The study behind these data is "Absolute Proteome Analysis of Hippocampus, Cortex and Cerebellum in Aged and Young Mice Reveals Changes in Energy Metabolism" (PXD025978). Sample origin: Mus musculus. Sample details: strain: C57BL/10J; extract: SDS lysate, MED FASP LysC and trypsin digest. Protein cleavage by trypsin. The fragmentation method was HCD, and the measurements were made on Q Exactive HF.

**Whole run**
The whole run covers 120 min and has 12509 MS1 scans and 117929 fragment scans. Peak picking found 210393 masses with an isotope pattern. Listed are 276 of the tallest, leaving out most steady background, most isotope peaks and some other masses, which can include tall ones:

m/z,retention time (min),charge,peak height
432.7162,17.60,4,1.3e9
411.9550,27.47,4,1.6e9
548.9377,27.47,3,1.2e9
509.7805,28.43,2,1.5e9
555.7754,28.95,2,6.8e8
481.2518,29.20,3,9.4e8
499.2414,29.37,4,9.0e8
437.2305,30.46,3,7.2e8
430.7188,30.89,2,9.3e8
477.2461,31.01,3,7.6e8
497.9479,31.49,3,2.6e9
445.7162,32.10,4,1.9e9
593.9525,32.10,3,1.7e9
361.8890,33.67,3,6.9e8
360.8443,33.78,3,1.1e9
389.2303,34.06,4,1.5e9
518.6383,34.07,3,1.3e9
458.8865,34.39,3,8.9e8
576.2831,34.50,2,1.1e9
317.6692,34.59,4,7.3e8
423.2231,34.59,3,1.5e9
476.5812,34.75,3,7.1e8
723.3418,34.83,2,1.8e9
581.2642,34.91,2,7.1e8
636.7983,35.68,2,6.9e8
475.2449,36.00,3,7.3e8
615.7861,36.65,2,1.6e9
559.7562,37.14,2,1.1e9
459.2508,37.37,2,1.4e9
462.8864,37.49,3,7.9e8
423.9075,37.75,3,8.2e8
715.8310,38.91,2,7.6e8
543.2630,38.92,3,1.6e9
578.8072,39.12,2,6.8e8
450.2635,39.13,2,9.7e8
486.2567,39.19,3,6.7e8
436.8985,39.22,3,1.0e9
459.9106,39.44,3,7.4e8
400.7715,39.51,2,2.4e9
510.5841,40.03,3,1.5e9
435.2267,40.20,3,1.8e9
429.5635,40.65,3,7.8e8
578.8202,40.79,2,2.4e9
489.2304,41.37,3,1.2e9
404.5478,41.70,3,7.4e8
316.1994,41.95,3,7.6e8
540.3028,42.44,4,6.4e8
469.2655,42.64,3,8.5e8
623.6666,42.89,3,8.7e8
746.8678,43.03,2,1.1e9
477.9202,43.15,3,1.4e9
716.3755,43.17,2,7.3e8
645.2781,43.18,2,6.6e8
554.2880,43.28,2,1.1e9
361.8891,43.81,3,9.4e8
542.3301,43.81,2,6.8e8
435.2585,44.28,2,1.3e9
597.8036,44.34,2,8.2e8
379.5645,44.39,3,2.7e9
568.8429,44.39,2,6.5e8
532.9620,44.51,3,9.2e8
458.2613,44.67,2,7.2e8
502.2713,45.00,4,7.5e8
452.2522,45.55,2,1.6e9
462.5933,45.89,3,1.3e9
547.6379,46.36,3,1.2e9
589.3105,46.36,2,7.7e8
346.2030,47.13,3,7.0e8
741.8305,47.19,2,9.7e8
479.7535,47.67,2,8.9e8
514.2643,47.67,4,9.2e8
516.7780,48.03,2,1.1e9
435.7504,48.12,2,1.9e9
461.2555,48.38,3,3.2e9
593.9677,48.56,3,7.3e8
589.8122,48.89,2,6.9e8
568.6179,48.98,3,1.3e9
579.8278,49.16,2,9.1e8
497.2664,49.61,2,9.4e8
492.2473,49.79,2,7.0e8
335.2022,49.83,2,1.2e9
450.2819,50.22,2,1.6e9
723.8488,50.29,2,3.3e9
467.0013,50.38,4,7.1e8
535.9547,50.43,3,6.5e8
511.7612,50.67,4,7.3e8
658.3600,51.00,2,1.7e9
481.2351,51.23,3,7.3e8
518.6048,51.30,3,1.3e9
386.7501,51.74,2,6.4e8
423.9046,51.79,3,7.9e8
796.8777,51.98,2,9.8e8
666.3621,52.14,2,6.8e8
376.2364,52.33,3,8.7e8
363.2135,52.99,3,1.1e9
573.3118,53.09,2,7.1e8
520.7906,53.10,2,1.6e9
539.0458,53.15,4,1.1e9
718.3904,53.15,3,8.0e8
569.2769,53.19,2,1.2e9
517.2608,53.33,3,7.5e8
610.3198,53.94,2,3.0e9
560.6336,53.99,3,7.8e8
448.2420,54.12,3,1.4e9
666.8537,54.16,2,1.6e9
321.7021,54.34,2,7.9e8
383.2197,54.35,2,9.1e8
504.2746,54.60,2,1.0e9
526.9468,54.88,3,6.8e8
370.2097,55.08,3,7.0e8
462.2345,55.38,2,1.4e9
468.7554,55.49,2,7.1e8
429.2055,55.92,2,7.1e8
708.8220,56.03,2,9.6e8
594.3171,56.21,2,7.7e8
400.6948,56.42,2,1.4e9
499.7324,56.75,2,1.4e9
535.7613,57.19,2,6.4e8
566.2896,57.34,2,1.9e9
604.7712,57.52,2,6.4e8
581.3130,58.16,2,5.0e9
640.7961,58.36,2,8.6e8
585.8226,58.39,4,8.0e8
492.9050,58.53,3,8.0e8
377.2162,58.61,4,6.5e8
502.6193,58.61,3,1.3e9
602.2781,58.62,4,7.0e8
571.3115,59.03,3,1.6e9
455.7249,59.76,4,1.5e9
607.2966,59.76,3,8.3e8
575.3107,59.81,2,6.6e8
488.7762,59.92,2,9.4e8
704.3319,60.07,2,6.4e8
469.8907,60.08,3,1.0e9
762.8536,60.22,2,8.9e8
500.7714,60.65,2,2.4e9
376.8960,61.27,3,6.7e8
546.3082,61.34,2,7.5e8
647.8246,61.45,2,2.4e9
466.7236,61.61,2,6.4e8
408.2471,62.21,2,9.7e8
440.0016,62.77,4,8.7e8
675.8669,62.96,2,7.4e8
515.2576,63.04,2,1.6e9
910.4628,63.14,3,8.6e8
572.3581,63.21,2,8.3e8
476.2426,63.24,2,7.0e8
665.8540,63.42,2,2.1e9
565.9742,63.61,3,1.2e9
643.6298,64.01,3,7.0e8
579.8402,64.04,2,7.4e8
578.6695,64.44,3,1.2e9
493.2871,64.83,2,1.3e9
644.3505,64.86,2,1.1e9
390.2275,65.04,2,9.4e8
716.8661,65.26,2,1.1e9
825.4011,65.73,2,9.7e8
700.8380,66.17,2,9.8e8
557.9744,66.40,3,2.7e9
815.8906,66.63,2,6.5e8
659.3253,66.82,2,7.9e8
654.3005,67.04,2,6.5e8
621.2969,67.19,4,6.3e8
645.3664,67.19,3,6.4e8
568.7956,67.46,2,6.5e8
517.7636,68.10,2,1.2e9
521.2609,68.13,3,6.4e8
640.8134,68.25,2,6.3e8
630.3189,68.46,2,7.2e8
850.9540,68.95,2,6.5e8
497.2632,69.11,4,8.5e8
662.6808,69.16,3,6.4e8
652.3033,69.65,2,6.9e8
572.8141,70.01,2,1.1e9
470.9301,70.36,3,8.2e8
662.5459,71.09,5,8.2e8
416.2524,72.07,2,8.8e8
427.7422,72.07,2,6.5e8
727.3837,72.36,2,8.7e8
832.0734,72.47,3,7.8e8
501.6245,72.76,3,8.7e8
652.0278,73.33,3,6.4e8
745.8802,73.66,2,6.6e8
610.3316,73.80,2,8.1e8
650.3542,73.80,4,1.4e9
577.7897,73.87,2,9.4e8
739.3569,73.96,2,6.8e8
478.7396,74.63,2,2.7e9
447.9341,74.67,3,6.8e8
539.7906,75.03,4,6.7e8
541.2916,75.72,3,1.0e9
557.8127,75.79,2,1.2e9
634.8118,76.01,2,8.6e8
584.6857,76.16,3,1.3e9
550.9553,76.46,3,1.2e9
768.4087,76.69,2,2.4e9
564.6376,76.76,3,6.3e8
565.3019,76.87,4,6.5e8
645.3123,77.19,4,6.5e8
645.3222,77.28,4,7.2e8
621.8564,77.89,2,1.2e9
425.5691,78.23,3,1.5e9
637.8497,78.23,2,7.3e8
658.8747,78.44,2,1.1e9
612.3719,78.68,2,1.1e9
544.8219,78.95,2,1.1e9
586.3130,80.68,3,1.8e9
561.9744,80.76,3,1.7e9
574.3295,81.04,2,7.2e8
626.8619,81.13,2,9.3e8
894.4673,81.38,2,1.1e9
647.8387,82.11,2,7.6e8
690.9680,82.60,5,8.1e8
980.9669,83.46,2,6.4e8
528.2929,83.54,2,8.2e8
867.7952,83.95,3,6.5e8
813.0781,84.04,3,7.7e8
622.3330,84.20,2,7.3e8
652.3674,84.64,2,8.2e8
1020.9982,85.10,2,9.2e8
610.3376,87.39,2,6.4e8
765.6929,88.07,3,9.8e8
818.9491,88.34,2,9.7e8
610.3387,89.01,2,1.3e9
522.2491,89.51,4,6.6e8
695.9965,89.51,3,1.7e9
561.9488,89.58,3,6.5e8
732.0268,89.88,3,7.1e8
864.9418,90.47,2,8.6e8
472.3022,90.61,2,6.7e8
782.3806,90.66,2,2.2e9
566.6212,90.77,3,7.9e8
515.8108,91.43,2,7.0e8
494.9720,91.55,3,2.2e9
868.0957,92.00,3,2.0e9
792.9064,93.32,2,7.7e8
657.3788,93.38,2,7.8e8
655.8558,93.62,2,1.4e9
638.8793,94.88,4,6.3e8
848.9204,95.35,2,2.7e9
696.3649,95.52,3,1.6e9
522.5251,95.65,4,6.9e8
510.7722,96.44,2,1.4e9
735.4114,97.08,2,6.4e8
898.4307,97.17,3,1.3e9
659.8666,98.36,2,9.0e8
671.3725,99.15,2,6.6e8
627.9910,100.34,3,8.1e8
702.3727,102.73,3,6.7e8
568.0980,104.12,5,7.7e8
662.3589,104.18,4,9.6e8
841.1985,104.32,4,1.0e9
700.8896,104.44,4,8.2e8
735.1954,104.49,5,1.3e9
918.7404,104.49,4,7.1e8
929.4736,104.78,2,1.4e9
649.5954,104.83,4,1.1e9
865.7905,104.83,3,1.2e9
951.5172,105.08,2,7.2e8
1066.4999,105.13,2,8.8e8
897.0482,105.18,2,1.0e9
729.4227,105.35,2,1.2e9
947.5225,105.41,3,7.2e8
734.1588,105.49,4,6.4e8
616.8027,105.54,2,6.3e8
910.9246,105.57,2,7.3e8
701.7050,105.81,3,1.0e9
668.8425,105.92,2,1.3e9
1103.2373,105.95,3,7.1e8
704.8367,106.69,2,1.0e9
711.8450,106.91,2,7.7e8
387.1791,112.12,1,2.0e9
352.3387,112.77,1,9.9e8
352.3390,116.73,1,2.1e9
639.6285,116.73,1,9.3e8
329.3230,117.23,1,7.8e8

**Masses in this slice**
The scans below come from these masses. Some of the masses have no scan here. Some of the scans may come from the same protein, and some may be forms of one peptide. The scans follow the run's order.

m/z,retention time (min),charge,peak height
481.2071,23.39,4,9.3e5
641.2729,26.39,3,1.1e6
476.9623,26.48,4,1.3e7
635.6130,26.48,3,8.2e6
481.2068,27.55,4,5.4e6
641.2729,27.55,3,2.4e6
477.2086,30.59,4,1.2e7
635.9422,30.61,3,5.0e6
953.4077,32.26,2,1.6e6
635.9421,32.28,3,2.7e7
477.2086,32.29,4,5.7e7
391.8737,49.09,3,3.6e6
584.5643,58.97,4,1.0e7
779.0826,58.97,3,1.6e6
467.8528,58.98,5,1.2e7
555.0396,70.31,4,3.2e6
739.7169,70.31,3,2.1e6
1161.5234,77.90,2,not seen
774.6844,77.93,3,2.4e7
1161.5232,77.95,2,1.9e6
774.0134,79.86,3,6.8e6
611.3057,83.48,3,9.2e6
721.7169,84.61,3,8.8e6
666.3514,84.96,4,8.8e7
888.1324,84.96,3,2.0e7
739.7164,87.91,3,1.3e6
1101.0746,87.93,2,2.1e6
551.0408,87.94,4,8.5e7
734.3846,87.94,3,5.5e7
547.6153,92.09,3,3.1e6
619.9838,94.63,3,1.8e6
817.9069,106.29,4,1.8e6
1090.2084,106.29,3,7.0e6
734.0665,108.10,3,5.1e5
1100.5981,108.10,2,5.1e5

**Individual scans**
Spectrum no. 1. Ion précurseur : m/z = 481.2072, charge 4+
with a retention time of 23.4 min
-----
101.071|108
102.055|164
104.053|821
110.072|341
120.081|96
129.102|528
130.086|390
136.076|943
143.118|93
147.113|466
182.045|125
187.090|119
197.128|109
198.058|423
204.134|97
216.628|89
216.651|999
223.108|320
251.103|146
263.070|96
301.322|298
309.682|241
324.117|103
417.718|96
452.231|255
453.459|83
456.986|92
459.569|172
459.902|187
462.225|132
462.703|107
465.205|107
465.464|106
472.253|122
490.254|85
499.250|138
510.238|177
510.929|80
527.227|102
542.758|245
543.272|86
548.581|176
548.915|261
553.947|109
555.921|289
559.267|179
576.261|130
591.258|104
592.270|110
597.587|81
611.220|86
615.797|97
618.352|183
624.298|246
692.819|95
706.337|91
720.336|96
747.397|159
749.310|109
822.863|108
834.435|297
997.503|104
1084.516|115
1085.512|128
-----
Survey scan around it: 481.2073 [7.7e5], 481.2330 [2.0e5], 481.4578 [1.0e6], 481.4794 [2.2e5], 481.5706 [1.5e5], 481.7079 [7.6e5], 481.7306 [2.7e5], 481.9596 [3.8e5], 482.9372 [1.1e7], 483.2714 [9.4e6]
Identified fragments: E immonium (102.055), M immonium (104.053), H immonium (110.072), y1-H2O (129.102), y1-NH3 (130.086), Y immonium (136.076), y1 (147.113), internal YS-CO (223.108), internal YS (251.103), y5^2 (309.682), y7^2 (417.718), y11^3 (462.225), p-CH4SO^4 (465.205), internal ESRV (472.253), y8-H2O^2 (490.254), y8^2 (499.250), y13^3 (510.238), y9^2 (542.758), y14^3 (548.581), y14^3 isotope (548.915), y15^3 (592.270), b6-CH4SO (611.220), y10-NH3^2 (615.797), y5 (618.352), y10^2 (624.298), y11^2 (692.819), y6 (747.397), y7 (834.435), y8 (997.503), y9 (1084.516), y9 isotope (1085.512)
Proposed peptides:
- M[Oxidation]MN[Deamidated]GSHYSYSESRVEK, 0.55
- MM[Oxidation]N[Deamidated]GSHYSYSESRVEK, 0.35
The doubt is over which residue is modified.
Protein: Parkinson disease protein 7 homolog (Park7, Q99LX0)

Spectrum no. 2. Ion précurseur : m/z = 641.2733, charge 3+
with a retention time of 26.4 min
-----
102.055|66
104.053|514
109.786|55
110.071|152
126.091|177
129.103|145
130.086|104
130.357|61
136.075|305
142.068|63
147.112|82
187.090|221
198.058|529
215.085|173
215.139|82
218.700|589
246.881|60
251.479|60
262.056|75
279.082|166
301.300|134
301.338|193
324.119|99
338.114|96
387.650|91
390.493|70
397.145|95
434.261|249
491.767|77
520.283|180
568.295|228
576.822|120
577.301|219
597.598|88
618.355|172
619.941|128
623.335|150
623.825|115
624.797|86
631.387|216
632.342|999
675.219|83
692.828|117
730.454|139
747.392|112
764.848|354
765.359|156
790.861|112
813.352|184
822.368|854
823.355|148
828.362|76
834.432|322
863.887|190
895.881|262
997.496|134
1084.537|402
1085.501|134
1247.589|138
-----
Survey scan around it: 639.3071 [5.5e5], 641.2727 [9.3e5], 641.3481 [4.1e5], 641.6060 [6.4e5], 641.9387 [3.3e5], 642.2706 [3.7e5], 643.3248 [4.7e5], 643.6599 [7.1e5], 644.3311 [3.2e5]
Identified fragments: E immonium (102.055), M immonium (104.053), H immonium (110.071), y1-H2O (129.103), y1-NH3 (130.086), Y immonium (136.075), y1 (147.112), b2-CH4SO (215.085), b2 (279.082), b6^2 (338.114), internal N[Deamidated]GSH (397.145), y5 (618.355), p-CH4SO^3 (619.941), b6 (675.219), y11^2 (692.828), y6 (747.392), y13^2 (764.848), y14-H2O^2 (813.352), y14^2 (822.368), y7 (834.432), y15-CH4SO^2 (863.887), y15^2 (895.881), y8 (997.496), y9 (1084.537), y10 (1247.589)
Proposed peptides:
- MM[Oxidation]N[Deamidated]GSHYSYSESRVEK, 0.95
- M[Oxidation]MN[Deamidated]GSHYSYSESRVEK, 0.05
The doubt is over which residue is modified.
Protein: Parkinson disease protein 7 homolog (Park7, Q99LX0)

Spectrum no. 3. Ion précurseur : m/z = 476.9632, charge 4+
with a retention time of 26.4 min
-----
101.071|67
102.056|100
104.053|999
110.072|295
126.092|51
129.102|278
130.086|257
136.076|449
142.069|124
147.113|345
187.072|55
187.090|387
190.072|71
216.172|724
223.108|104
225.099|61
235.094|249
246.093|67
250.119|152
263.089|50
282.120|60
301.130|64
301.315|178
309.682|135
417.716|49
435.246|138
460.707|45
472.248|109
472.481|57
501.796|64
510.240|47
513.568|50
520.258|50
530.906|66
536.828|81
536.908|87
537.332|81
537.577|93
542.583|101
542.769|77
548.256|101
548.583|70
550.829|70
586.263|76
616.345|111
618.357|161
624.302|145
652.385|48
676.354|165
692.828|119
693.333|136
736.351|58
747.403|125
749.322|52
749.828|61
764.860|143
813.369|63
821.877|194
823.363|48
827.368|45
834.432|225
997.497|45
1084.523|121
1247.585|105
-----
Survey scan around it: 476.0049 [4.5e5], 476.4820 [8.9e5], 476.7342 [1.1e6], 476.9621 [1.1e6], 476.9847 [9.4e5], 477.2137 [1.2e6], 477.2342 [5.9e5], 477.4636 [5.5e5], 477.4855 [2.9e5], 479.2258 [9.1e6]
Compared with scan 2, the neutral mass is about 16.97 Da lighter. Shared peaks include scan 2's y5, y6, y7, y8, y9, y10, y11^2 and y13^2.
Identified fragments: E immonium (102.056), M immonium (104.053), H immonium (110.072), y1-H2O (129.102), y1-NH3 (130.086), Y immonium (136.076), y1 (147.113), internal SH (225.099), a2 (235.094), internal MN (246.093), b2 (263.089), internal GSH (282.120), internal HY (301.130), y5^2 (309.682), y7^2 (417.716), y13^3 (510.240), y9^2 (542.769), y14^3 (548.256), y5 (618.357), y10^2 (624.302), y11^2 (692.828), y11^2 isotope (693.333), y12^2 (736.351), y6 (747.403), y13^2 (764.860), y14-NH3^2 (813.369), y14^2 (821.877), y7 (834.432), y8 (997.497), y9 (1084.523), y10 (1247.585)
Proposed peptides:
- MMNGSHYSYSESRVEK, 0.99
Protein: Parkinson disease protein 7 homolog (Park7, Q99LX0)

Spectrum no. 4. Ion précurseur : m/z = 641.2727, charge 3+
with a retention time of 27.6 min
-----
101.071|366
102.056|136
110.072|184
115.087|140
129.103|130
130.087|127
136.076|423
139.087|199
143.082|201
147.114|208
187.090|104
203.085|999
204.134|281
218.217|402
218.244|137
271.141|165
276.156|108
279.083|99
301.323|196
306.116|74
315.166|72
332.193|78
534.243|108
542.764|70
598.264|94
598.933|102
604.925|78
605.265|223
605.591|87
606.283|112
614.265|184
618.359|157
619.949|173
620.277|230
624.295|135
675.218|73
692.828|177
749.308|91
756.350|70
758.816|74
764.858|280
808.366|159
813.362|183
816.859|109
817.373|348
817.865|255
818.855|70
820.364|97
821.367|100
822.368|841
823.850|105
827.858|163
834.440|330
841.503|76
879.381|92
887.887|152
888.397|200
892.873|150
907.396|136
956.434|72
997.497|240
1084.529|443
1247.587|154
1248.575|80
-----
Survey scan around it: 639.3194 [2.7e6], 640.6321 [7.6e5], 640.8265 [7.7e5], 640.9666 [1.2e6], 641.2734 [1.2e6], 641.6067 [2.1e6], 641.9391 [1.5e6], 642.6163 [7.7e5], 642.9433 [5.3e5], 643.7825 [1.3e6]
Same precursor as scan 2. A modification may sit on another residue here, which would move the fragments between the two sites. Shared peaks include that scan's y5, y7, y8, y9, y10, y11^2, y13^2 and y14^2.
Identified fragments: E immonium (102.056), H immonium (110.072), y1-H2O (129.103), y1-NH3 (130.087), Y immonium (136.076), y1 (147.114), y2 (276.156), b2 (279.083), y9-NH3^2 (534.243), y9^2 (542.764), y5 (618.359), y10^2 (624.295), b6 (675.218), y11^2 (692.828), y13-NH3^2 (756.350), y13^2 (764.858), y14-H2O^2 (813.362), y14^2 (822.368), y7 (834.440), y15-NH3^2 (879.381), y15^2 (887.887), y8 (997.497), y9 (1084.529), y10 (1247.587)
Proposed peptides:
- M[Oxidation]MN[Deamidated]GSHYSYSESRVEK, 0.85
- MM[Oxidation]N[Deamidated]GSHYSYSESRVEK, 0.10
The doubt is over which residue is modified.
Protein: Parkinson disease protein 7 homolog (Park7, Q99LX0)

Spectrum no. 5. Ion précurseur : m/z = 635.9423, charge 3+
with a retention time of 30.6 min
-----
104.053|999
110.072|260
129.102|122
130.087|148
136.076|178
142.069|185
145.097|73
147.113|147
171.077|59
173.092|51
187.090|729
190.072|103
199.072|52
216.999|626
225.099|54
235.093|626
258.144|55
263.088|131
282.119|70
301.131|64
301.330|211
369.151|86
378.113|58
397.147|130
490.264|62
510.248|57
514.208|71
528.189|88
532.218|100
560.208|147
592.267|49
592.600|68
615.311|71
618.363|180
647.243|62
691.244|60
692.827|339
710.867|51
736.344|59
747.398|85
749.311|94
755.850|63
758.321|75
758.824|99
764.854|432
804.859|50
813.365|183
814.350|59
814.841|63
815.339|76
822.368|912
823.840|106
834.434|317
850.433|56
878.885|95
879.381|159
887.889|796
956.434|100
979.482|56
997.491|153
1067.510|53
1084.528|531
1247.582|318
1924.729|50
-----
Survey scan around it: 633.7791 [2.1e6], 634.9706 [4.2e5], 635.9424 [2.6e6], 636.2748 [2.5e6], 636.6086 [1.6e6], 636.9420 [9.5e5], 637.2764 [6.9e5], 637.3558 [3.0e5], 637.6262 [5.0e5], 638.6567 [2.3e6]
Against scan 3, this peptide measures about 0.98 Da heavier. The peaks in common include scan 3's y6, y7, y8, y9, y10, y11^2, y12^2 and y13^2. Moved by the same mass, divided by the ion's charge: scan 3's y14^2 to 822.368.
Identified fragments: M immonium (104.053), H immonium (110.072), y1-H2O (129.102), y1-NH3 (130.087), Y immonium (136.076), y1 (147.113), internal SH (225.099), a2 (235.093), y2-H2O (258.144), b2 (263.088), internal GSH (282.119), internal HY (301.131), b3 (378.113), internal N[Deamidated]GSH (397.147), b9-NH3^2 (528.189), y5 (618.363), y11^2 (692.827), y12^2 (736.344), y6 (747.398), y13-H2O^2 (755.850), y13^2 (764.854), y14-H2O^2 (813.365), y14^2 (822.368), y7 (834.434), y15-H2O^2 (878.885), y15-NH3^2 (879.381), y15^2 (887.889), y8-H2O (979.482), y8 (997.491), y9-NH3 (1067.510), y9 (1084.528), y10 (1247.582)
Proposed peptides:
- MMN[Deamidated]GSHYSYSESRVEK, 0.99
Protein: Parkinson disease protein 7 homolog (Park7, Q99LX0)

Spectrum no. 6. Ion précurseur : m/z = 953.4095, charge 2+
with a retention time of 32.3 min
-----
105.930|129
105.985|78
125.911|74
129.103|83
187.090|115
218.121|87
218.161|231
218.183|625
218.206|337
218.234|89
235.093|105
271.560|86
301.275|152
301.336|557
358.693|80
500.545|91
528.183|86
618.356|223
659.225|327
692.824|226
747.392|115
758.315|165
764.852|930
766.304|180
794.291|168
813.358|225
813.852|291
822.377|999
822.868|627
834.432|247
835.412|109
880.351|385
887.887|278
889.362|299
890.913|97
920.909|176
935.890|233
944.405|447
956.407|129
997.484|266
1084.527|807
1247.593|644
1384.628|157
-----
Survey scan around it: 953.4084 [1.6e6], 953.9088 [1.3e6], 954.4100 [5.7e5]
Same neutral mass as scan 5, at another charge, but 2 min later. Shared peaks include scan 5's y7, y8, y9, y10, y11^2, y13^2, y14^2 and y15^2.
Identified fragments: y1-H2O (129.103), a2 (235.093), b9-NH3^2 (528.183), y5 (618.356), b6 (659.225), y11^2 (692.824), y6 (747.392), y13^2 (764.852), b13^2 (766.304), y14-H2O^2 (813.358), y14-NH3^2 (813.852), y14^2 (822.377), y7 (834.432), b15^2 (880.351), y15^2 (887.887), p-H2O^2 (944.405), y8 (997.484), y9 (1084.527), y10 (1247.593), y11 (1384.628)
Proposed peptides:
- MMN[Deamidated]GSHYSYSESRVEK, 0.99
Protein: Parkinson disease protein 7 homolog (Park7, Q99LX0)

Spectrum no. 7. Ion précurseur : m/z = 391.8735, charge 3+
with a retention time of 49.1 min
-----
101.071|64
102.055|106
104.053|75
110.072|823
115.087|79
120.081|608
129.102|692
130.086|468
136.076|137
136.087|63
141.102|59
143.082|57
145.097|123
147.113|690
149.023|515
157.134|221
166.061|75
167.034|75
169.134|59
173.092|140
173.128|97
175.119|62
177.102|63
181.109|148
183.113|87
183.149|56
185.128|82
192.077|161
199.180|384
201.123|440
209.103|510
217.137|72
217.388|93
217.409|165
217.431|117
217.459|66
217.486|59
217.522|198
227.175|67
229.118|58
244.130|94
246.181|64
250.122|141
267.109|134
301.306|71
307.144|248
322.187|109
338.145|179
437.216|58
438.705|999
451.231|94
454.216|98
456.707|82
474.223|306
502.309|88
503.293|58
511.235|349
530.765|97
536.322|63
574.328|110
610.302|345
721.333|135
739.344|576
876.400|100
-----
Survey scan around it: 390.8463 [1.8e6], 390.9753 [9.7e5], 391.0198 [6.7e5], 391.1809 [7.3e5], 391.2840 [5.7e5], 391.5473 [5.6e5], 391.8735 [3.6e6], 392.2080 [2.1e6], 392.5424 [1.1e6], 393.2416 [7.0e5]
Identified fragments: E immonium (102.055), H immonium (110.072), F immonium (120.081), y1-H2O (129.102), y1-NH3 (130.086), y1 (147.113), internal LA-CO (157.134), internal AH-CO (181.109), internal LA (185.128), a2 (199.180), internal EV-CO (201.123), internal AH (209.103), b2 (227.175), internal EV (229.118), y2 (250.122), internal HE (267.109), y3 (307.144), internal LAH (322.187), internal AHE (338.145), internal AHEV (437.216), y8^2 (438.705), internal LAHE (451.231), y4 (454.216), y9^2 (474.223), y5 (511.235), y10^2 (530.765), y6 (610.302), y7-H2O (721.333), y7 (739.344), y8 (876.400)
Proposed peptides:
- LLAHEVGFGCK, 0.99
Protein: Parkinson disease protein 7 homolog (Park7, Q99LX0)

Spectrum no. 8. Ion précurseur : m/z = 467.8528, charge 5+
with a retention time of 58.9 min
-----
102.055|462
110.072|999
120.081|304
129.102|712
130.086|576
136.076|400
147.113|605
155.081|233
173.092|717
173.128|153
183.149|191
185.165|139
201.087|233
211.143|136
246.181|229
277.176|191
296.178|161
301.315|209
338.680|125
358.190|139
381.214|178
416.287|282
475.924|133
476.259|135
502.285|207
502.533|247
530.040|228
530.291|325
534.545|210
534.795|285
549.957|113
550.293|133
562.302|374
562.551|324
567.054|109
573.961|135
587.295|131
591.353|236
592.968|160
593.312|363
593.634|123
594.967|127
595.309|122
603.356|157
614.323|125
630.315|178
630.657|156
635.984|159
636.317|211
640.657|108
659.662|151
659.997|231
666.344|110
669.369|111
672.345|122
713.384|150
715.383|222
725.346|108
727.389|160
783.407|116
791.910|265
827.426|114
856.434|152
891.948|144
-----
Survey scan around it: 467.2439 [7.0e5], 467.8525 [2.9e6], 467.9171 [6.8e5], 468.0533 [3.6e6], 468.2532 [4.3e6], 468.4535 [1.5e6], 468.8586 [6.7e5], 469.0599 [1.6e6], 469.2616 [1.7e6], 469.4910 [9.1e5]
Identified fragments: E immonium (102.055), H immonium (110.072), y1-H2O (129.102), y1-NH3 (130.086), Y immonium (136.076), y1 (147.113), a2 (173.092), b2 (201.087), y2 (246.181), y5^2 (277.176), y4 (416.287), b12^3 (475.924), b12^3 isotope (476.259), b15^3 (594.967), b16^3 (640.657), b17^3 (659.662), b17^3 isotope (659.997), y17^3 (669.369), b12^2 (713.384), y12^2 (715.383), b14^2 (827.426), b15^2 (891.948)
Proposed peptides:
- AEEHRGLLSIRYPMEHGIVK, 0.99
Protein: Alpha-centractin (Actr1a, P61164)

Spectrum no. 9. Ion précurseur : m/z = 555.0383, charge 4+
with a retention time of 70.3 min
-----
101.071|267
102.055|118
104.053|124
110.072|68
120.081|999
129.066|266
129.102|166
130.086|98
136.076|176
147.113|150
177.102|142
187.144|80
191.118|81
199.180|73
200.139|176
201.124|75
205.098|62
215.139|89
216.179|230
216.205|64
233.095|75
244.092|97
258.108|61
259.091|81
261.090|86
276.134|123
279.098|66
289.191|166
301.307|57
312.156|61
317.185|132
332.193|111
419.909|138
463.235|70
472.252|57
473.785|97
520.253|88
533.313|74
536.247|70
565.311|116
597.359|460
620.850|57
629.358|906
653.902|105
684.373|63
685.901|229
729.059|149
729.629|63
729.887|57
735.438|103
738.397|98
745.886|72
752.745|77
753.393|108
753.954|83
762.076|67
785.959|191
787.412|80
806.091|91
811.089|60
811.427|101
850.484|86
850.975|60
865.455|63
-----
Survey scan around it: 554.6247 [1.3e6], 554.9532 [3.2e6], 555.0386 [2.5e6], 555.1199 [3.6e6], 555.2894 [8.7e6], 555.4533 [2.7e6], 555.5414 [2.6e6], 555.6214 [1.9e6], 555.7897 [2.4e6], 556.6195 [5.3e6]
Identified fragments: a2 (101.071), E immonium (102.055), M immonium (104.053), b2 (129.066), y1-H2O (129.102), y1-NH3 (130.086), y1 (147.113), b3 (258.108), internal PVD (312.156), y11^3 (419.909), y8^2 (473.785), y11-CH4SO^2 (597.359), y11-NH3^2 (620.850), y11^2 (629.358), y12-CH4SO^2 (653.902), y12^2 (685.901), y13^2 (735.438), y14^2 (785.959), y15^2 (850.484)
Proposed peptides:
- GAEEMETVIPVDVM[Oxidation]RRAGIK, 0.90
Protein: Parkinson disease protein 7 homolog (Park7, Q99LX0)

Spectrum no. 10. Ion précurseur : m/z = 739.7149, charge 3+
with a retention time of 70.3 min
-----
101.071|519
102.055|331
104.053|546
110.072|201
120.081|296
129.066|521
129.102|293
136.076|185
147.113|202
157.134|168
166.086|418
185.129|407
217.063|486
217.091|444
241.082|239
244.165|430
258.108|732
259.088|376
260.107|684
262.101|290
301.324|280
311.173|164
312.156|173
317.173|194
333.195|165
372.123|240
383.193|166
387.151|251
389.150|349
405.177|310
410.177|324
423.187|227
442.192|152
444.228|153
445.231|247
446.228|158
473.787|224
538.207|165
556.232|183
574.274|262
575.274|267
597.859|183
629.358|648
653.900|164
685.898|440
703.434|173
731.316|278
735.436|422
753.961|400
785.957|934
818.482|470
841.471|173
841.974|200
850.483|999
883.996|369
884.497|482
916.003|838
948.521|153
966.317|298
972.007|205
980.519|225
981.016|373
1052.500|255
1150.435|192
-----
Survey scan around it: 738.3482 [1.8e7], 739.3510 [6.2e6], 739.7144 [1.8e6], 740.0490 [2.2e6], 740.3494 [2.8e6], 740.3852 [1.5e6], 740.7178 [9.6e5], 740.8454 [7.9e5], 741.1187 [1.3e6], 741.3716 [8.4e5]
Same neutral mass as scan 9, in a different charge state and at about the same time. Recurring here: that scan's b3, y1, y8^2, y11^2, y12^2, y13^2, y14^2 and y15^2.
Identified fragments: a2 (101.071), E immonium (102.055), M immonium (104.053), b2 (129.066), y1-H2O (129.102), y1 (147.113), b3 (258.108), internal PVD (312.156), b4 (387.151), y8^2 (473.787), y11^2 (629.358), y12-CH4SO^2 (653.900), y12^2 (685.898), y13-CH4SO^2 (703.434), y13^2 (735.436), y14-CH4SO^2 (753.961), y14^2 (785.957), y15-CH4SO^2 (818.482), y15-H2O^2 (841.471), y15-NH3^2 (841.974), y15^2 (850.483), y16-CH4SO^2 (883.996), y16-CH4SO^2 isotope (884.497), y16^2 (916.003), y17-CH4SO^2 (948.521), y17-NH3^2 (972.007), y17^2 (980.519), y17^2 isotope (981.016)
Proposed peptides:
- GAEEMETVIPVDVM[Oxidation]RRAGIK, 0.99
Protein: Parkinson disease protein 7 homolog (Park7, Q99LX0)

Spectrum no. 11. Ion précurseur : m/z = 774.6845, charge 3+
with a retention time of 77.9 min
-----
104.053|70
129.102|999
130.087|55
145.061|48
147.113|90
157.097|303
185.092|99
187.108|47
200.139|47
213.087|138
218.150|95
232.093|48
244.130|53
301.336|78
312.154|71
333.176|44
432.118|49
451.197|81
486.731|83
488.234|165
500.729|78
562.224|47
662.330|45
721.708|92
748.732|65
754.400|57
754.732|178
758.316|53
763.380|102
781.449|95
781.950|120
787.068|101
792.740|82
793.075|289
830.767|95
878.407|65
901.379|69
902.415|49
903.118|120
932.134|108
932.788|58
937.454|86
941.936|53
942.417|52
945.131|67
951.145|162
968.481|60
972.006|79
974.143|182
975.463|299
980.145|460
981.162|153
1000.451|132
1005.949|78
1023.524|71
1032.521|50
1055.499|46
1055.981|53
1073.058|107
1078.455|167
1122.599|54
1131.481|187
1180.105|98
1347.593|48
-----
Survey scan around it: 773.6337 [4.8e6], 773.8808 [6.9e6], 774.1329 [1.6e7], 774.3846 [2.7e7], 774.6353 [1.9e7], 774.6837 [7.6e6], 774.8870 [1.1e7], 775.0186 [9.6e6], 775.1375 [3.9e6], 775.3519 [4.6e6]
Identified fragments: M immonium (104.053), y1-H2O (129.102), y1-NH3 (130.087), y1 (147.113), a2 (185.092), y2-H2O (200.139), b2 (213.087), y2 (218.150), b3 (312.154), y3 (333.176), b8^2 (451.197), y9^2 (488.234), b9^2 (500.729), y6 (662.330), y7 (763.380), y8 (878.407), b8 (901.379), y9 (975.463), b9 (1000.451), y18^2 (1005.949), y19^2 (1055.499), y10 (1078.455), b10 (1131.481), b12 (1347.593)
Proposed peptides:
- DPVQCSRDVMICPDTSLEDAK, 0.99
Protein: Parkinson disease protein 7 homolog (Park7, Q99LX0)

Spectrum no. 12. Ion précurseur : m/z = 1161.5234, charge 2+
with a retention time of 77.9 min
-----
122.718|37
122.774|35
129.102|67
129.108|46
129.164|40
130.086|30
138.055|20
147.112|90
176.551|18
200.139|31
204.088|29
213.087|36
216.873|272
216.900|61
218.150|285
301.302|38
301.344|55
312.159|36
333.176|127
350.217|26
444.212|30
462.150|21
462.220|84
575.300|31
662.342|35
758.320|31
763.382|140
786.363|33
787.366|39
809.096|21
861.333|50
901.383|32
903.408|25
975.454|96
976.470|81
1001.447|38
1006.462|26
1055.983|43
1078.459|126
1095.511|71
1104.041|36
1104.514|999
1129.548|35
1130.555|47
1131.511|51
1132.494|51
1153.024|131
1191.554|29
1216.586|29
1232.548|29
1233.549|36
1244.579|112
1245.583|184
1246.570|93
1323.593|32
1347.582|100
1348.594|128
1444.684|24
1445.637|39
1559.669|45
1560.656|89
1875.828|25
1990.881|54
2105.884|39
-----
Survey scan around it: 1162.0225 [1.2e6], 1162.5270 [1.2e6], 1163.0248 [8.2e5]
Same neutral mass as scan 11, in a different charge state and at about the same time. Shared peaks include scan 11's b12, y1, y2, y3, y6, y7, y9 and y10.
Identified fragments: y1-H2O (129.102), y1-NH3 (130.086), y1 (147.112), y2-H2O (200.139), b2 (213.087), y2 (218.150), b3 (312.159), y3 (333.176), y4-H2O (444.212), y4 (462.220), y5 (575.300), y6 (662.342), y7 (763.382), b7 (786.363), b8 (901.383), y9 (975.454), y10 (1078.459), y20-NH3^2 (1095.511), p-NH3^2 (1153.024), y11 (1191.554), a11 (1216.586), b11 (1244.579), b12 (1347.582), b12 isotope (1348.594), b14 (1559.669)
Proposed peptides:
- DPVQCSRDVMICPDTSLEDAK, 0.99
Protein: Parkinson disease protein 7 homolog (Park7, Q99LX0)

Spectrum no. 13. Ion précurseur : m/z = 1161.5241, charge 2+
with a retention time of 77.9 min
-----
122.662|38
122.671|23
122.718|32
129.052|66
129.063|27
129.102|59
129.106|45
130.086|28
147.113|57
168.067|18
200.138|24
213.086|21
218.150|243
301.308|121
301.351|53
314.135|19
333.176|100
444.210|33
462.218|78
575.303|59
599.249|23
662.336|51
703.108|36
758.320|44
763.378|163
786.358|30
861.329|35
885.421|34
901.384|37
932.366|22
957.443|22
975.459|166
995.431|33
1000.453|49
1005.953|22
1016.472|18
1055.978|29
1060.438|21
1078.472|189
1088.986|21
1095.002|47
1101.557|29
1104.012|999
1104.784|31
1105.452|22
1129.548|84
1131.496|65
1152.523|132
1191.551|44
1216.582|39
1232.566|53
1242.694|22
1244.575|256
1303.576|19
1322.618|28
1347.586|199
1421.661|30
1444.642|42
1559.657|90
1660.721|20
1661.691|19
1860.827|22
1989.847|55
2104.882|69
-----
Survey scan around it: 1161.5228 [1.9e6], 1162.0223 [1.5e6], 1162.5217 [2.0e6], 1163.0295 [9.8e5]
The same precursor as scan 12 and at about the same time. Shared peaks include that scan's y3, y4, y5, y6, y7, y9, y10 and y11.
Identified fragments: y1-H2O (129.102), y1-NH3 (130.086), y1 (147.113), y2-H2O (200.138), b2 (213.086), y2 (218.150), internal PDT (314.135), y3 (333.176), y4-H2O (444.210), y4 (462.218), y5 (575.303), y6 (662.336), y7 (763.378), b7 (786.358), b8 (901.384), y9-H2O (957.443), y9 (975.459), b18^2 (995.431), b9 (1000.453), y18^2 (1005.953), y10 (1078.472), y20-H2O^2 (1095.002), y20^2 (1104.012), b10 (1131.496), p-H2O^2 (1152.523), y11 (1191.551), a11 (1216.582), b11 (1244.575), b12 (1347.586), y13 (1421.661), b13 (1444.642), b14 (1559.657), b15 (1660.721), b17 (1860.827), b18 (1989.847), b19 (2104.882)
Proposed peptides:
- DPVQCSRDVMICPDTSLEDAK, 0.99
Protein: Parkinson disease protein 7 homolog (Park7, Q99LX0)

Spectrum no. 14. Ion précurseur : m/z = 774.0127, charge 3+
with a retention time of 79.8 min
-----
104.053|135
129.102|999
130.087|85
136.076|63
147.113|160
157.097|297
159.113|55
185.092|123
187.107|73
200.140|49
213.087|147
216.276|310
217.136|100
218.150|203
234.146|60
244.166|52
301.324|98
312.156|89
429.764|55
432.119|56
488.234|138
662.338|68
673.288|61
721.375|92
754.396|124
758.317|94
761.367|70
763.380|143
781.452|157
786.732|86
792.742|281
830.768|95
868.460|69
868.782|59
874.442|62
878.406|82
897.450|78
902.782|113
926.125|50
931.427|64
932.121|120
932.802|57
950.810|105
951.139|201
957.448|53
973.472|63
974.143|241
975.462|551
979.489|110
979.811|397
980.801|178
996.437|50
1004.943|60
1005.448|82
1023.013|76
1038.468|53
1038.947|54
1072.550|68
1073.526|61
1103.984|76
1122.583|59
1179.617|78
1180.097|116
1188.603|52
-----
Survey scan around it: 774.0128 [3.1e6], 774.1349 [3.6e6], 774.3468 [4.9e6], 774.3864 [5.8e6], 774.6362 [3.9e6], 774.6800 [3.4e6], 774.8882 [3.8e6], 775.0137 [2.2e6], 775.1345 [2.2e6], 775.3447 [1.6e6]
Identified fragments: M immonium (104.053), y1-H2O (129.102), y1-NH3 (130.087), y1 (147.113), a2 (185.092), y2-H2O (200.140), b2 (213.087), y2 (218.150), b3 (312.156), y9^2 (488.234), y6 (662.338), b12^2 (673.288), y7 (763.380), y8 (878.406), y9-H2O (957.448), y9 (975.462), y18-NH3^2 (996.437), y18^2 (1004.943), y18^2 isotope (1005.448)
Proposed peptides:
- DPVQCSRD[Dehydrated]VM[Oxidation]ICPDTSLEDAK, 0.30
- DPVQCS[Dehydrated]RDVM[Oxidation]ICPDTSLEDAK, 0.10
The doubt is over which residue is modified.
Protein: Parkinson disease protein 7 homolog (Park7, Q99LX0), if the peptide is right

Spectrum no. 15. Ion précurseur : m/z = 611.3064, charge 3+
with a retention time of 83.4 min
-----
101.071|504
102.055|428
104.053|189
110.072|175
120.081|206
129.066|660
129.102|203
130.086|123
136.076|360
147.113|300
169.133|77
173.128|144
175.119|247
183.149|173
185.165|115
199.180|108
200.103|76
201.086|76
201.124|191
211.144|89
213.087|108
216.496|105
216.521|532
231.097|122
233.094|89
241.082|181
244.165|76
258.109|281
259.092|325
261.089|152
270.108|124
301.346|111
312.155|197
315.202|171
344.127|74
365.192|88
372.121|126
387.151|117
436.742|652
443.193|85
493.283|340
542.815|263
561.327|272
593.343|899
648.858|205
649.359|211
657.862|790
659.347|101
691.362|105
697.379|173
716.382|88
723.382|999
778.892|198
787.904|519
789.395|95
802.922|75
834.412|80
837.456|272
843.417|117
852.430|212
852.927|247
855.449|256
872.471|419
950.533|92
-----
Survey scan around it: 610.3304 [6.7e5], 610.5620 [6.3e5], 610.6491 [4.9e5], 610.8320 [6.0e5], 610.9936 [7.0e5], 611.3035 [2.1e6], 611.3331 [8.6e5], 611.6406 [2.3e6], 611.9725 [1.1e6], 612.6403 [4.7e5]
Relative to scan 10, the neutral mass is about 385.23 Da lighter. The peaks in common include scan 10's b2, b3 and b4. Moved by the same mass, divided by the ion's charge: that scan's y11^2 to 436.742 (y7^2 here), y12^2 to 493.283 (y8^2 here), y13^2 to 542.815 (y9^2 here), y14^2 to 593.343 (y10^2 here), y15^2 to 657.862 (y11^2 here).
Identified fragments: a2 (101.071), E immonium (102.055), M immonium (104.053), b2 (129.066), internal TV-CO (173.128), y1 (175.119), internal IP-CO (183.149), internal AE (201.086), internal TV (201.124), internal IP (211.144), internal ET-H2O (213.087), internal ET (231.097), internal EM-CO (233.094), internal EE-H2O (241.082), b3 (258.109), internal EE (259.092), internal EM (261.089), internal PVD (312.155), b4 (387.151), y7^2 (436.742), y8^2 (493.283), y9^2 (542.815), y4 (561.327), y10^2 (593.343), y11-H2O^2 (648.858), y11-H2O^2 isotope (649.359), y11^2 (657.862), y12^2 (723.382), y13-H2O^2 (778.892), y13^2 (787.904), y14-H2O^2 (843.417), y14^2 (852.430), y14^2 isotope (852.927), y7-NH3 (855.449), y7 (872.471)
Proposed peptides:
- GAEEMETVIPVDVMRR, 0.99
Protein: Parkinson disease protein 7 homolog (Park7, Q99LX0)

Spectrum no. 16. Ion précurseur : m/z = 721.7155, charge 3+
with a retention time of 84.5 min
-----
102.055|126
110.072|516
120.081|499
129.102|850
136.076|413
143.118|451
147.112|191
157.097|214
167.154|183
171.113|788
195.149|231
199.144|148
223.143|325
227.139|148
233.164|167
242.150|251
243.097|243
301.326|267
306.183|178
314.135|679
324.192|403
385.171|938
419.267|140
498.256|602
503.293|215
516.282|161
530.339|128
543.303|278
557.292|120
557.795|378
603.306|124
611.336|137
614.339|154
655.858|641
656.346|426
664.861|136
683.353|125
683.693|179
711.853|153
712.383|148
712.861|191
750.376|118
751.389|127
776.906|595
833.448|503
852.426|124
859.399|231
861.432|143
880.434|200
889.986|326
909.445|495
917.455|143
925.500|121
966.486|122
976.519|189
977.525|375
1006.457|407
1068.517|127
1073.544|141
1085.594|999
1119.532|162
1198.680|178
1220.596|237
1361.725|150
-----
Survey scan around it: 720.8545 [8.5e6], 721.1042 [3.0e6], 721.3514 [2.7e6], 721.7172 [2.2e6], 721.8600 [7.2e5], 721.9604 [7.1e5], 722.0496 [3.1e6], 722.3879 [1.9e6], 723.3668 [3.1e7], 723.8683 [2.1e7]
Identified fragments: E immonium (102.055), y1-H2O (129.102), Y immonium (136.076), a2 (143.118), y1 (147.112), b2 (171.113), b3 (242.150), y4 (530.339), y9^2 (543.303), y9 (1085.594), y10 (1198.680), y11 (1361.725)
Proposed peptides:
- VAASCGAIQYIPTELDQVRK isolated at M+1, 0.90
Protein: Eukaryotic translation initiation factor 3 subunit M (Eif3m, Q99JX4)

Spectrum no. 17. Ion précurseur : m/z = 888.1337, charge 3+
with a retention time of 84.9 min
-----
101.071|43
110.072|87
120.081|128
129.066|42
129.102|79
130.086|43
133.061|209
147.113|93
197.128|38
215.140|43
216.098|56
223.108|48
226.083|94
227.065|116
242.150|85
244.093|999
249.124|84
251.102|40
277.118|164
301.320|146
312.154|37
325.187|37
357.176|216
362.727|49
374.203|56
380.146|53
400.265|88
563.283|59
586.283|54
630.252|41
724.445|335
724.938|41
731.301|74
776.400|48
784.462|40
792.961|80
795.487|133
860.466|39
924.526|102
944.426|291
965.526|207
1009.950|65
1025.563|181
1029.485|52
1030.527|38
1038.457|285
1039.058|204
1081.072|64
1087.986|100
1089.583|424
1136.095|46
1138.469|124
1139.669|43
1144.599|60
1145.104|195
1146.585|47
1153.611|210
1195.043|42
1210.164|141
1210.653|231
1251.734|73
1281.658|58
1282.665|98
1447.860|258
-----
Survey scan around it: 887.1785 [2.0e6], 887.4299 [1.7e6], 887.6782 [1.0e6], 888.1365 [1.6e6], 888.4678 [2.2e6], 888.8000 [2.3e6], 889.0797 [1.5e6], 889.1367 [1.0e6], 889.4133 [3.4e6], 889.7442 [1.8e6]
Identified fragments: Q immonium (101.071), H immonium (110.072), F immonium (120.081), y1-H2O (129.102), y1-NH3 (130.086), y1 (147.113), internal PV (197.128), internal LT (215.140), a2 (216.098), b2-H2O (226.083), b2-NH3 (227.065), internal QL (242.150), b2 (244.093), internal TF (249.124), internal PLN (325.187), b3 (357.176), y6^2 (362.727), y3 (400.265), b5 (586.283), y6 (724.445), y14^2 (792.961), y7 (795.487), y8 (924.526), y17^2 (965.526), y9 (1025.563), y18^2 (1039.058), y19-NH3^2 (1081.072), y19^2 (1089.583), y20-H2O^2 (1144.599), y20-NH3^2 (1145.104), y20^2 (1153.611), y21^2 (1210.164), y11 (1251.734), y13 (1447.860)
Proposed peptides:
- DQLQTFSEEHPVLLTEAPLNPRK, 0.99
Protein: Alpha-centractin (Actr1a, P61164)

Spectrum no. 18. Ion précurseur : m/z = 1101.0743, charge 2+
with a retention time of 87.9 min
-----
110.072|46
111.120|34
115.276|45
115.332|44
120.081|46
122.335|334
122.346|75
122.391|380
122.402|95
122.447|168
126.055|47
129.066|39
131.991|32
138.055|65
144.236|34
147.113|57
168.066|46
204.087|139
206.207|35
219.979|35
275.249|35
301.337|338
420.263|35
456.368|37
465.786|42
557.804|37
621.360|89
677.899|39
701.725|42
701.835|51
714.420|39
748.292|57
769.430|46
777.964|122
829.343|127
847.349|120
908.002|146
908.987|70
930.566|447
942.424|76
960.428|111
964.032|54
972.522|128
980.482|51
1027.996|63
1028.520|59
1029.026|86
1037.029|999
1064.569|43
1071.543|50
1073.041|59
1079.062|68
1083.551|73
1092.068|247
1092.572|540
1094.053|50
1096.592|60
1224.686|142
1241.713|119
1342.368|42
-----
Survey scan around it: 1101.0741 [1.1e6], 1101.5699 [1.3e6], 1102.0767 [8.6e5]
Against scan 10, this peptide measures about 15.99 Da lighter. The peaks in common include that scan's b2 and y1. Moved by the same mass, divided by the ion's charge: that scan's y11^2 to 621.360, y12^2 to 677.899, y14^2 to 777.964, y16^2 to 908.002, y17^2 to 972.522.
Identified fragments: b2 (129.066), y1 (147.113), y11^2 (621.360), y12^2 (677.899), b7 (748.292), y14^2 (777.964), b8-H2O (829.343), b8 (847.349), y16^2 (908.002), y8 (930.566), b9-H2O (942.424), b9 (960.428), y17^2 (972.522), y18-NH3^2 (1028.520), y18-NH3^2 isotope (1029.026), y18^2 (1037.029), p-H2O^2 (1092.068), p-NH3^2 (1092.572), y11-NH3 (1224.686), y11 (1241.713)
Proposed peptides:
- GAEEMETVIPVDVMRRAGIK, 0.90
Protein: Parkinson disease protein 7 homolog (Park7, Q99LX0)

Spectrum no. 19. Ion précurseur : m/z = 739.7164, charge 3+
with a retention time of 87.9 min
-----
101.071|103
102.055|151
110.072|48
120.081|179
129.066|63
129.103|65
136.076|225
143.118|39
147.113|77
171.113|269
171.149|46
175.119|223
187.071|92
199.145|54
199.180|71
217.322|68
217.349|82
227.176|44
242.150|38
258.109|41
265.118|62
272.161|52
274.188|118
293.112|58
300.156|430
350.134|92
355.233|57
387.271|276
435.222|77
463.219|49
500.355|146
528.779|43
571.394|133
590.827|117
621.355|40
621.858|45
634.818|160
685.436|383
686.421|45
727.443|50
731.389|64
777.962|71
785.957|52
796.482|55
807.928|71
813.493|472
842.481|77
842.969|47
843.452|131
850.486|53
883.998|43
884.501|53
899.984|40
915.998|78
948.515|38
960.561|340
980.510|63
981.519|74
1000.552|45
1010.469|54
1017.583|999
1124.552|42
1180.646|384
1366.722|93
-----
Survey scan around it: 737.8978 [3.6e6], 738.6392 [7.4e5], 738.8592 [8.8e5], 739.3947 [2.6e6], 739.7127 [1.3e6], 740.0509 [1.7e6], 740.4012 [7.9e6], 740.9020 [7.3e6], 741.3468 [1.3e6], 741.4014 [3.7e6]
Same neutral mass as scan 9, at another charge, but 18 min later. A modification may sit on another residue here, which would move the fragments between the two sites. Shared peaks include scan 9's b2, b3 and y1.
Identified fragments: a2 (101.071), E immonium (102.055), b2 (129.066), y1-H2O (129.103), y1 (147.113), b3 (258.109), y11^2 (621.355), y11^2 isotope (621.858), y13^2 (727.443), y14^2 (777.962), y15^2 (842.481), y16-CH4SO^2 (883.998), y16-CH4SO^2 isotope (884.501), y16^2 (915.998), y17-CH4SO^2 (948.515), y17^2 (980.510)
Proposed peptides:
- GAEEM[Oxidation]ETVIPVDVMRRAGIK, 0.90
Protein: Parkinson disease protein 7 homolog (Park7, Q99LX0)
Probably co-isolated: LGEYGFQNAILVR, charge 2, m/z 740.40; its peaks: b2 (171.113), y1 (175.119), y2 (274.188), b3 (300.156), y3 (387.271), b4 (463.219), y4 (500.355), y5 (571.394), y6 (685.436), y7 (813.493), y8 (960.561), y9 (1017.583), y10 (1180.646)

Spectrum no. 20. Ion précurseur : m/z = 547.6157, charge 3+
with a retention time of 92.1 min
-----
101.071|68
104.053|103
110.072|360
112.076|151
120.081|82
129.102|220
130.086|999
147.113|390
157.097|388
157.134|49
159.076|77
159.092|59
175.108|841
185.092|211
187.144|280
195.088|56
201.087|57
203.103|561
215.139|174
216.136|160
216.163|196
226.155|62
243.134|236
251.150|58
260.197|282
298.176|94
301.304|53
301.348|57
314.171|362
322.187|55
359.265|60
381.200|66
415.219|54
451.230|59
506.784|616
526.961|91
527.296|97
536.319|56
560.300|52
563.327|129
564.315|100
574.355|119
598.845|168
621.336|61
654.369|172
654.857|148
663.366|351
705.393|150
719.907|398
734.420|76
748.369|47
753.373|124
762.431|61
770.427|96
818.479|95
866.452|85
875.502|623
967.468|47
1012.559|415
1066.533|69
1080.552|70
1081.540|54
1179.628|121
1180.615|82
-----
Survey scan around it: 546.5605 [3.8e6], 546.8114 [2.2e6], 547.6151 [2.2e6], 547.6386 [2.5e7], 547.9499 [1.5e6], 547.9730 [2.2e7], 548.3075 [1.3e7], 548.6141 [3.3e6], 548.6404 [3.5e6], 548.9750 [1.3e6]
Identified fragments: M immonium (104.053), F immonium (120.081), y1-H2O (129.102), y1-NH3 (130.086), y1 (147.113), y5 (560.300), y7 (748.369), b6 (762.431), b9 (1081.540)
Proposed peptides:
- MRLLTFMGMAVENK, 0.90
Protein: Eukaryotic translation initiation factor 3 subunit M (Eif3m, Q99JX4)
Probably co-isolated: TTIEAIHGLMSQVIK, charge 3, m/z 547.64; its peaks: b2 (203.103), y2 (260.197), y3 (359.265), y5 (574.355), y6 (705.393), y7 (818.479), y8 (875.502), y9 (1012.559)

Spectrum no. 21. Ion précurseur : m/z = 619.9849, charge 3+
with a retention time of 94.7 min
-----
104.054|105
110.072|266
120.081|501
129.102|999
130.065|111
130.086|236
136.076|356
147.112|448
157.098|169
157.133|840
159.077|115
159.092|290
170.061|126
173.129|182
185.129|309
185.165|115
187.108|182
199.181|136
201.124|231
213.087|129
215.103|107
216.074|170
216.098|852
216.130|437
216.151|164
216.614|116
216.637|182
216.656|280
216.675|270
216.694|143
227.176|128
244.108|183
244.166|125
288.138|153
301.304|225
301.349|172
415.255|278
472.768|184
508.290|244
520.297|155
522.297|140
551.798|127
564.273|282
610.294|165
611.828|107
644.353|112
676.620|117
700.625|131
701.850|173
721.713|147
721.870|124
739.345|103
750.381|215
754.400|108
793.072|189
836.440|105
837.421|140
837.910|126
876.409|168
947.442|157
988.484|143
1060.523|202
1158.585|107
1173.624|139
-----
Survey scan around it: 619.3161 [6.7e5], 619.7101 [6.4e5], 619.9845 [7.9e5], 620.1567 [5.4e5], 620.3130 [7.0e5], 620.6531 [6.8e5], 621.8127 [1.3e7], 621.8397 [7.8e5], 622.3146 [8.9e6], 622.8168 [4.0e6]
Compared with scan 7, the neutral mass is about 684.33 Da heavier. Recurring here: that scan's y1, y6, y7 and y8.
Identified fragments: H immonium (110.072), F immonium (120.081), y1-H2O (129.102), y1-NH3 (130.086), y1 (147.112), a2 (157.133), b2 (185.129), b3 (288.138), y6 (610.294), y14^2 (721.870), y7 (739.345), y15^2 (750.381), y17^2 (837.421), y8 (876.409), y9 (947.442), y10 (1060.523), y11 (1173.624)
Proposed peptides:
- AICAGPTALLAHEVGFGCK, 0.99
Protein: Parkinson disease protein 7 homolog (Park7, Q99LX0)

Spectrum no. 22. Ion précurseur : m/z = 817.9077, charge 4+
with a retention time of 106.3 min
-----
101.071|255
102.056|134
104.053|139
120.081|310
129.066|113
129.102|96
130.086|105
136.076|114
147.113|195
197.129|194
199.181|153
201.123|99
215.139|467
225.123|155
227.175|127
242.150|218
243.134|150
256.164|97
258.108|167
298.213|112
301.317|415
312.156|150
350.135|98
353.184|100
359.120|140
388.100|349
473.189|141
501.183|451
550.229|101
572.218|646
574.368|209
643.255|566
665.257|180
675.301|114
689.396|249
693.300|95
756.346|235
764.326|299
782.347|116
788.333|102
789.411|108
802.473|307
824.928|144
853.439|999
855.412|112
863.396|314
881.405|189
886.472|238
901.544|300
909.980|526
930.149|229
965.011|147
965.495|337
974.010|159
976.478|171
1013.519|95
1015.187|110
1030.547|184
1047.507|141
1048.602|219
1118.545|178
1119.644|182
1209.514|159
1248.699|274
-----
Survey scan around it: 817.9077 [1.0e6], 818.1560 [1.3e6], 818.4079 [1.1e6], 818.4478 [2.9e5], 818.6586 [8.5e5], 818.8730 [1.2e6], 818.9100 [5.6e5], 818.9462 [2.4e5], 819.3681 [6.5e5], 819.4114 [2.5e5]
Identified fragments: Q immonium (101.071), a1 (102.056), M immonium (104.053), F immonium (120.081), internal GA (129.066), y1-H2O (129.102), y1-NH3 (130.086), y1 (147.113), internal IS (201.123), a2 (215.139), b2-H2O (225.123), internal LQ (242.150), b2 (243.134), internal QE (258.108), b3-H2O (312.156), internal SFD (350.135), internal GADD (359.120), y5 (574.368), b6-H2O (675.301), y6 (689.396), b6 (693.300), y14^2 (789.411), y7 (802.473), y15^2 (824.928), y16^2 (853.439), y8 (901.544), y17^2 (909.980), y18-H2O^2 (965.011), y18-NH3^2 (965.495), y18^2 (974.010), y19^2 (1030.547), y9 (1048.602), y10 (1119.644), b10 (1209.514), y11 (1248.699)
Proposed peptides:
- EISFDTMQQELQIGADDVEAFVIDAVRTK, 0.99
Protein: Eukaryotic translation initiation factor 3 subunit M (Eif3m, Q99JX4)

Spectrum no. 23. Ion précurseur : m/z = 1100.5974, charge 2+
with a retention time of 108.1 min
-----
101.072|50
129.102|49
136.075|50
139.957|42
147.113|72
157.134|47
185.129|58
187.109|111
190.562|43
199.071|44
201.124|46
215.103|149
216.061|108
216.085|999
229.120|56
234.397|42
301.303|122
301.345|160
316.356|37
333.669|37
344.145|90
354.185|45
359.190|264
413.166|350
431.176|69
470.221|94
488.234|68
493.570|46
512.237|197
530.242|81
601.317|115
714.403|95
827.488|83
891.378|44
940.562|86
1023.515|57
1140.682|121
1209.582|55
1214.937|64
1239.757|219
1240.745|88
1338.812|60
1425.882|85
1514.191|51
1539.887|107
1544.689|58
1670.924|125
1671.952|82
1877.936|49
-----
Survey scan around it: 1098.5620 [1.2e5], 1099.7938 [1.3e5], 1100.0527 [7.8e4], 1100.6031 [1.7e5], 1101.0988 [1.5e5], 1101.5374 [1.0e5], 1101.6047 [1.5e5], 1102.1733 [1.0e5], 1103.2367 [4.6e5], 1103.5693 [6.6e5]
Identified fragments: y1-H2O (129.102), y1 (147.113), a2 (187.109), internal SL (201.124), b2 (215.103), internal VE (229.120), b3 (344.145), y3 (359.190), b4-H2O (413.166), b4 (431.176), y4-H2O (470.221), y4 (488.234), b5-H2O (512.237), b5 (530.242), y5 (601.317), y6 (714.403), y7 (827.488), y8 (940.562), y10 (1140.682), y11 (1239.757), y12 (1338.812), y13 (1425.882), y14 (1539.887), y15 (1670.924)
Proposed peptides:
- DVESVMNSVVSLLLILEPDK, 0.99
Protein: Eukaryotic translation initiation factor 3 subunit M (Eif3m, Q99JX4)

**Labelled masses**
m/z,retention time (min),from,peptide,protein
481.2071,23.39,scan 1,M[Oxidation]MN[Deamidated]GSHYSYSESRVEK (site uncertain),Park7
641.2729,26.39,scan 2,MM[Oxidation]N[Deamidated]GSHYSYSESRVEK (site uncertain),Park7
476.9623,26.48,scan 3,MMNGSHYSYSESRVEK,Park7
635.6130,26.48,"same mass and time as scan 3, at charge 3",MMNGSHYSYSESRVEK,Park7
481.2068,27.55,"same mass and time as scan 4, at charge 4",M[Oxidation]MN[Deamidated]GSHYSYSESRVEK (site uncertain),Park7
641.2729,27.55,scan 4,M[Oxidation]MN[Deamidated]GSHYSYSESRVEK (site uncertain),Park7
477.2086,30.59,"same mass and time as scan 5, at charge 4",MMN[Deamidated]GSHYSYSESRVEK,Park7
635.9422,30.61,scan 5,MMN[Deamidated]GSHYSYSESRVEK,Park7
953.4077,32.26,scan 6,MMN[Deamidated]GSHYSYSESRVEK,Park7
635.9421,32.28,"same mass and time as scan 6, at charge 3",MMN[Deamidated]GSHYSYSESRVEK,Park7
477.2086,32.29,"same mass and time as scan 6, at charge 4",MMN[Deamidated]GSHYSYSESRVEK,Park7
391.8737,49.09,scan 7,LLAHEVGFGCK,Park7
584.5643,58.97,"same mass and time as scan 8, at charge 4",AEEHRGLLSIRYPMEHGIVK,Actr1a
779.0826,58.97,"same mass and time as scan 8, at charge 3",AEEHRGLLSIRYPMEHGIVK,Actr1a
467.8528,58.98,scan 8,AEEHRGLLSIRYPMEHGIVK,Actr1a
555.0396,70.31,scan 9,GAEEMETVIPVDVM[Oxidation]RRAGIK,Park7
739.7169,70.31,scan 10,GAEEMETVIPVDVM[Oxidation]RRAGIK,Park7
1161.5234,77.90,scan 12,DPVQCSRDVMICPDTSLEDAK,Park7
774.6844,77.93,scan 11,DPVQCSRDVMICPDTSLEDAK,Park7
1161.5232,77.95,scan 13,DPVQCSRDVMICPDTSLEDAK,Park7
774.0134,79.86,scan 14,DPVQCSRD[Dehydrated]VM[Oxidation]ICPDTSLEDAK (only a guess),"Park7, if the peptide is right"
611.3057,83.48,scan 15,GAEEMETVIPVDVMRR,Park7
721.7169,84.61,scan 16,VAASCGAIQYIPTELDQVRK isolated at M+1,Eif3m
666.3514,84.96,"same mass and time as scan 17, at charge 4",DQLQTFSEEHPVLLTEAPLNPRK,Actr1a
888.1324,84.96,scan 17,DQLQTFSEEHPVLLTEAPLNPRK,Actr1a
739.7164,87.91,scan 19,GAEEM[Oxidation]ETVIPVDVMRRAGIK,Park7
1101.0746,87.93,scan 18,GAEEMETVIPVDVMRRAGIK,Park7
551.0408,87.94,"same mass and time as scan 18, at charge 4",GAEEMETVIPVDVMRRAGIK,Park7
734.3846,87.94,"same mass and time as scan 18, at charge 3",GAEEMETVIPVDVMRRAGIK,Park7
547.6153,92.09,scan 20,MRLLTFMGMAVENK,Eif3m
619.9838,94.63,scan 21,AICAGPTALLAHEVGFGCK,Park7
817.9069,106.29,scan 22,EISFDTMQQELQIGADDVEAFVIDAVRTK,Eif3m
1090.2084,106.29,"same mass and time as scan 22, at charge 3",EISFDTMQQELQIGADDVEAFVIDAVRTK,Eif3m
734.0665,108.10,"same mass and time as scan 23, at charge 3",DVESVMNSVVSLLLILEPDK,Eif3m
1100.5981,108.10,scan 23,DVESVMNSVVSLLLILEPDK,Eif3m

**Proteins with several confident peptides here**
- Scans 1, 2, 3, 4, 5, 6, 7, 9, 10, 11, 12, 13, 15, 18, 19 and 21: 6 peptides of Parkinson disease protein 7 homolog (Park7, Q99LX0). These scans cover residues 13-32, 42-62, 104-122 and 133-148 of its 189 residues. Scan 14 may belong here too.
- Scans 8 and 17: 2 peptides of Alpha-centractin (Actr1a, P61164). These scans cover residues 62-81 and 97-119 of its 376 residues.
- Scans 16, 20, 22 and 23: 4 peptides of Eukaryotic translation initiation factor 3 subunit M (Eif3m, Q99JX4). These scans cover residues 59-78, 130-149 and 277-319 of its 374 residues.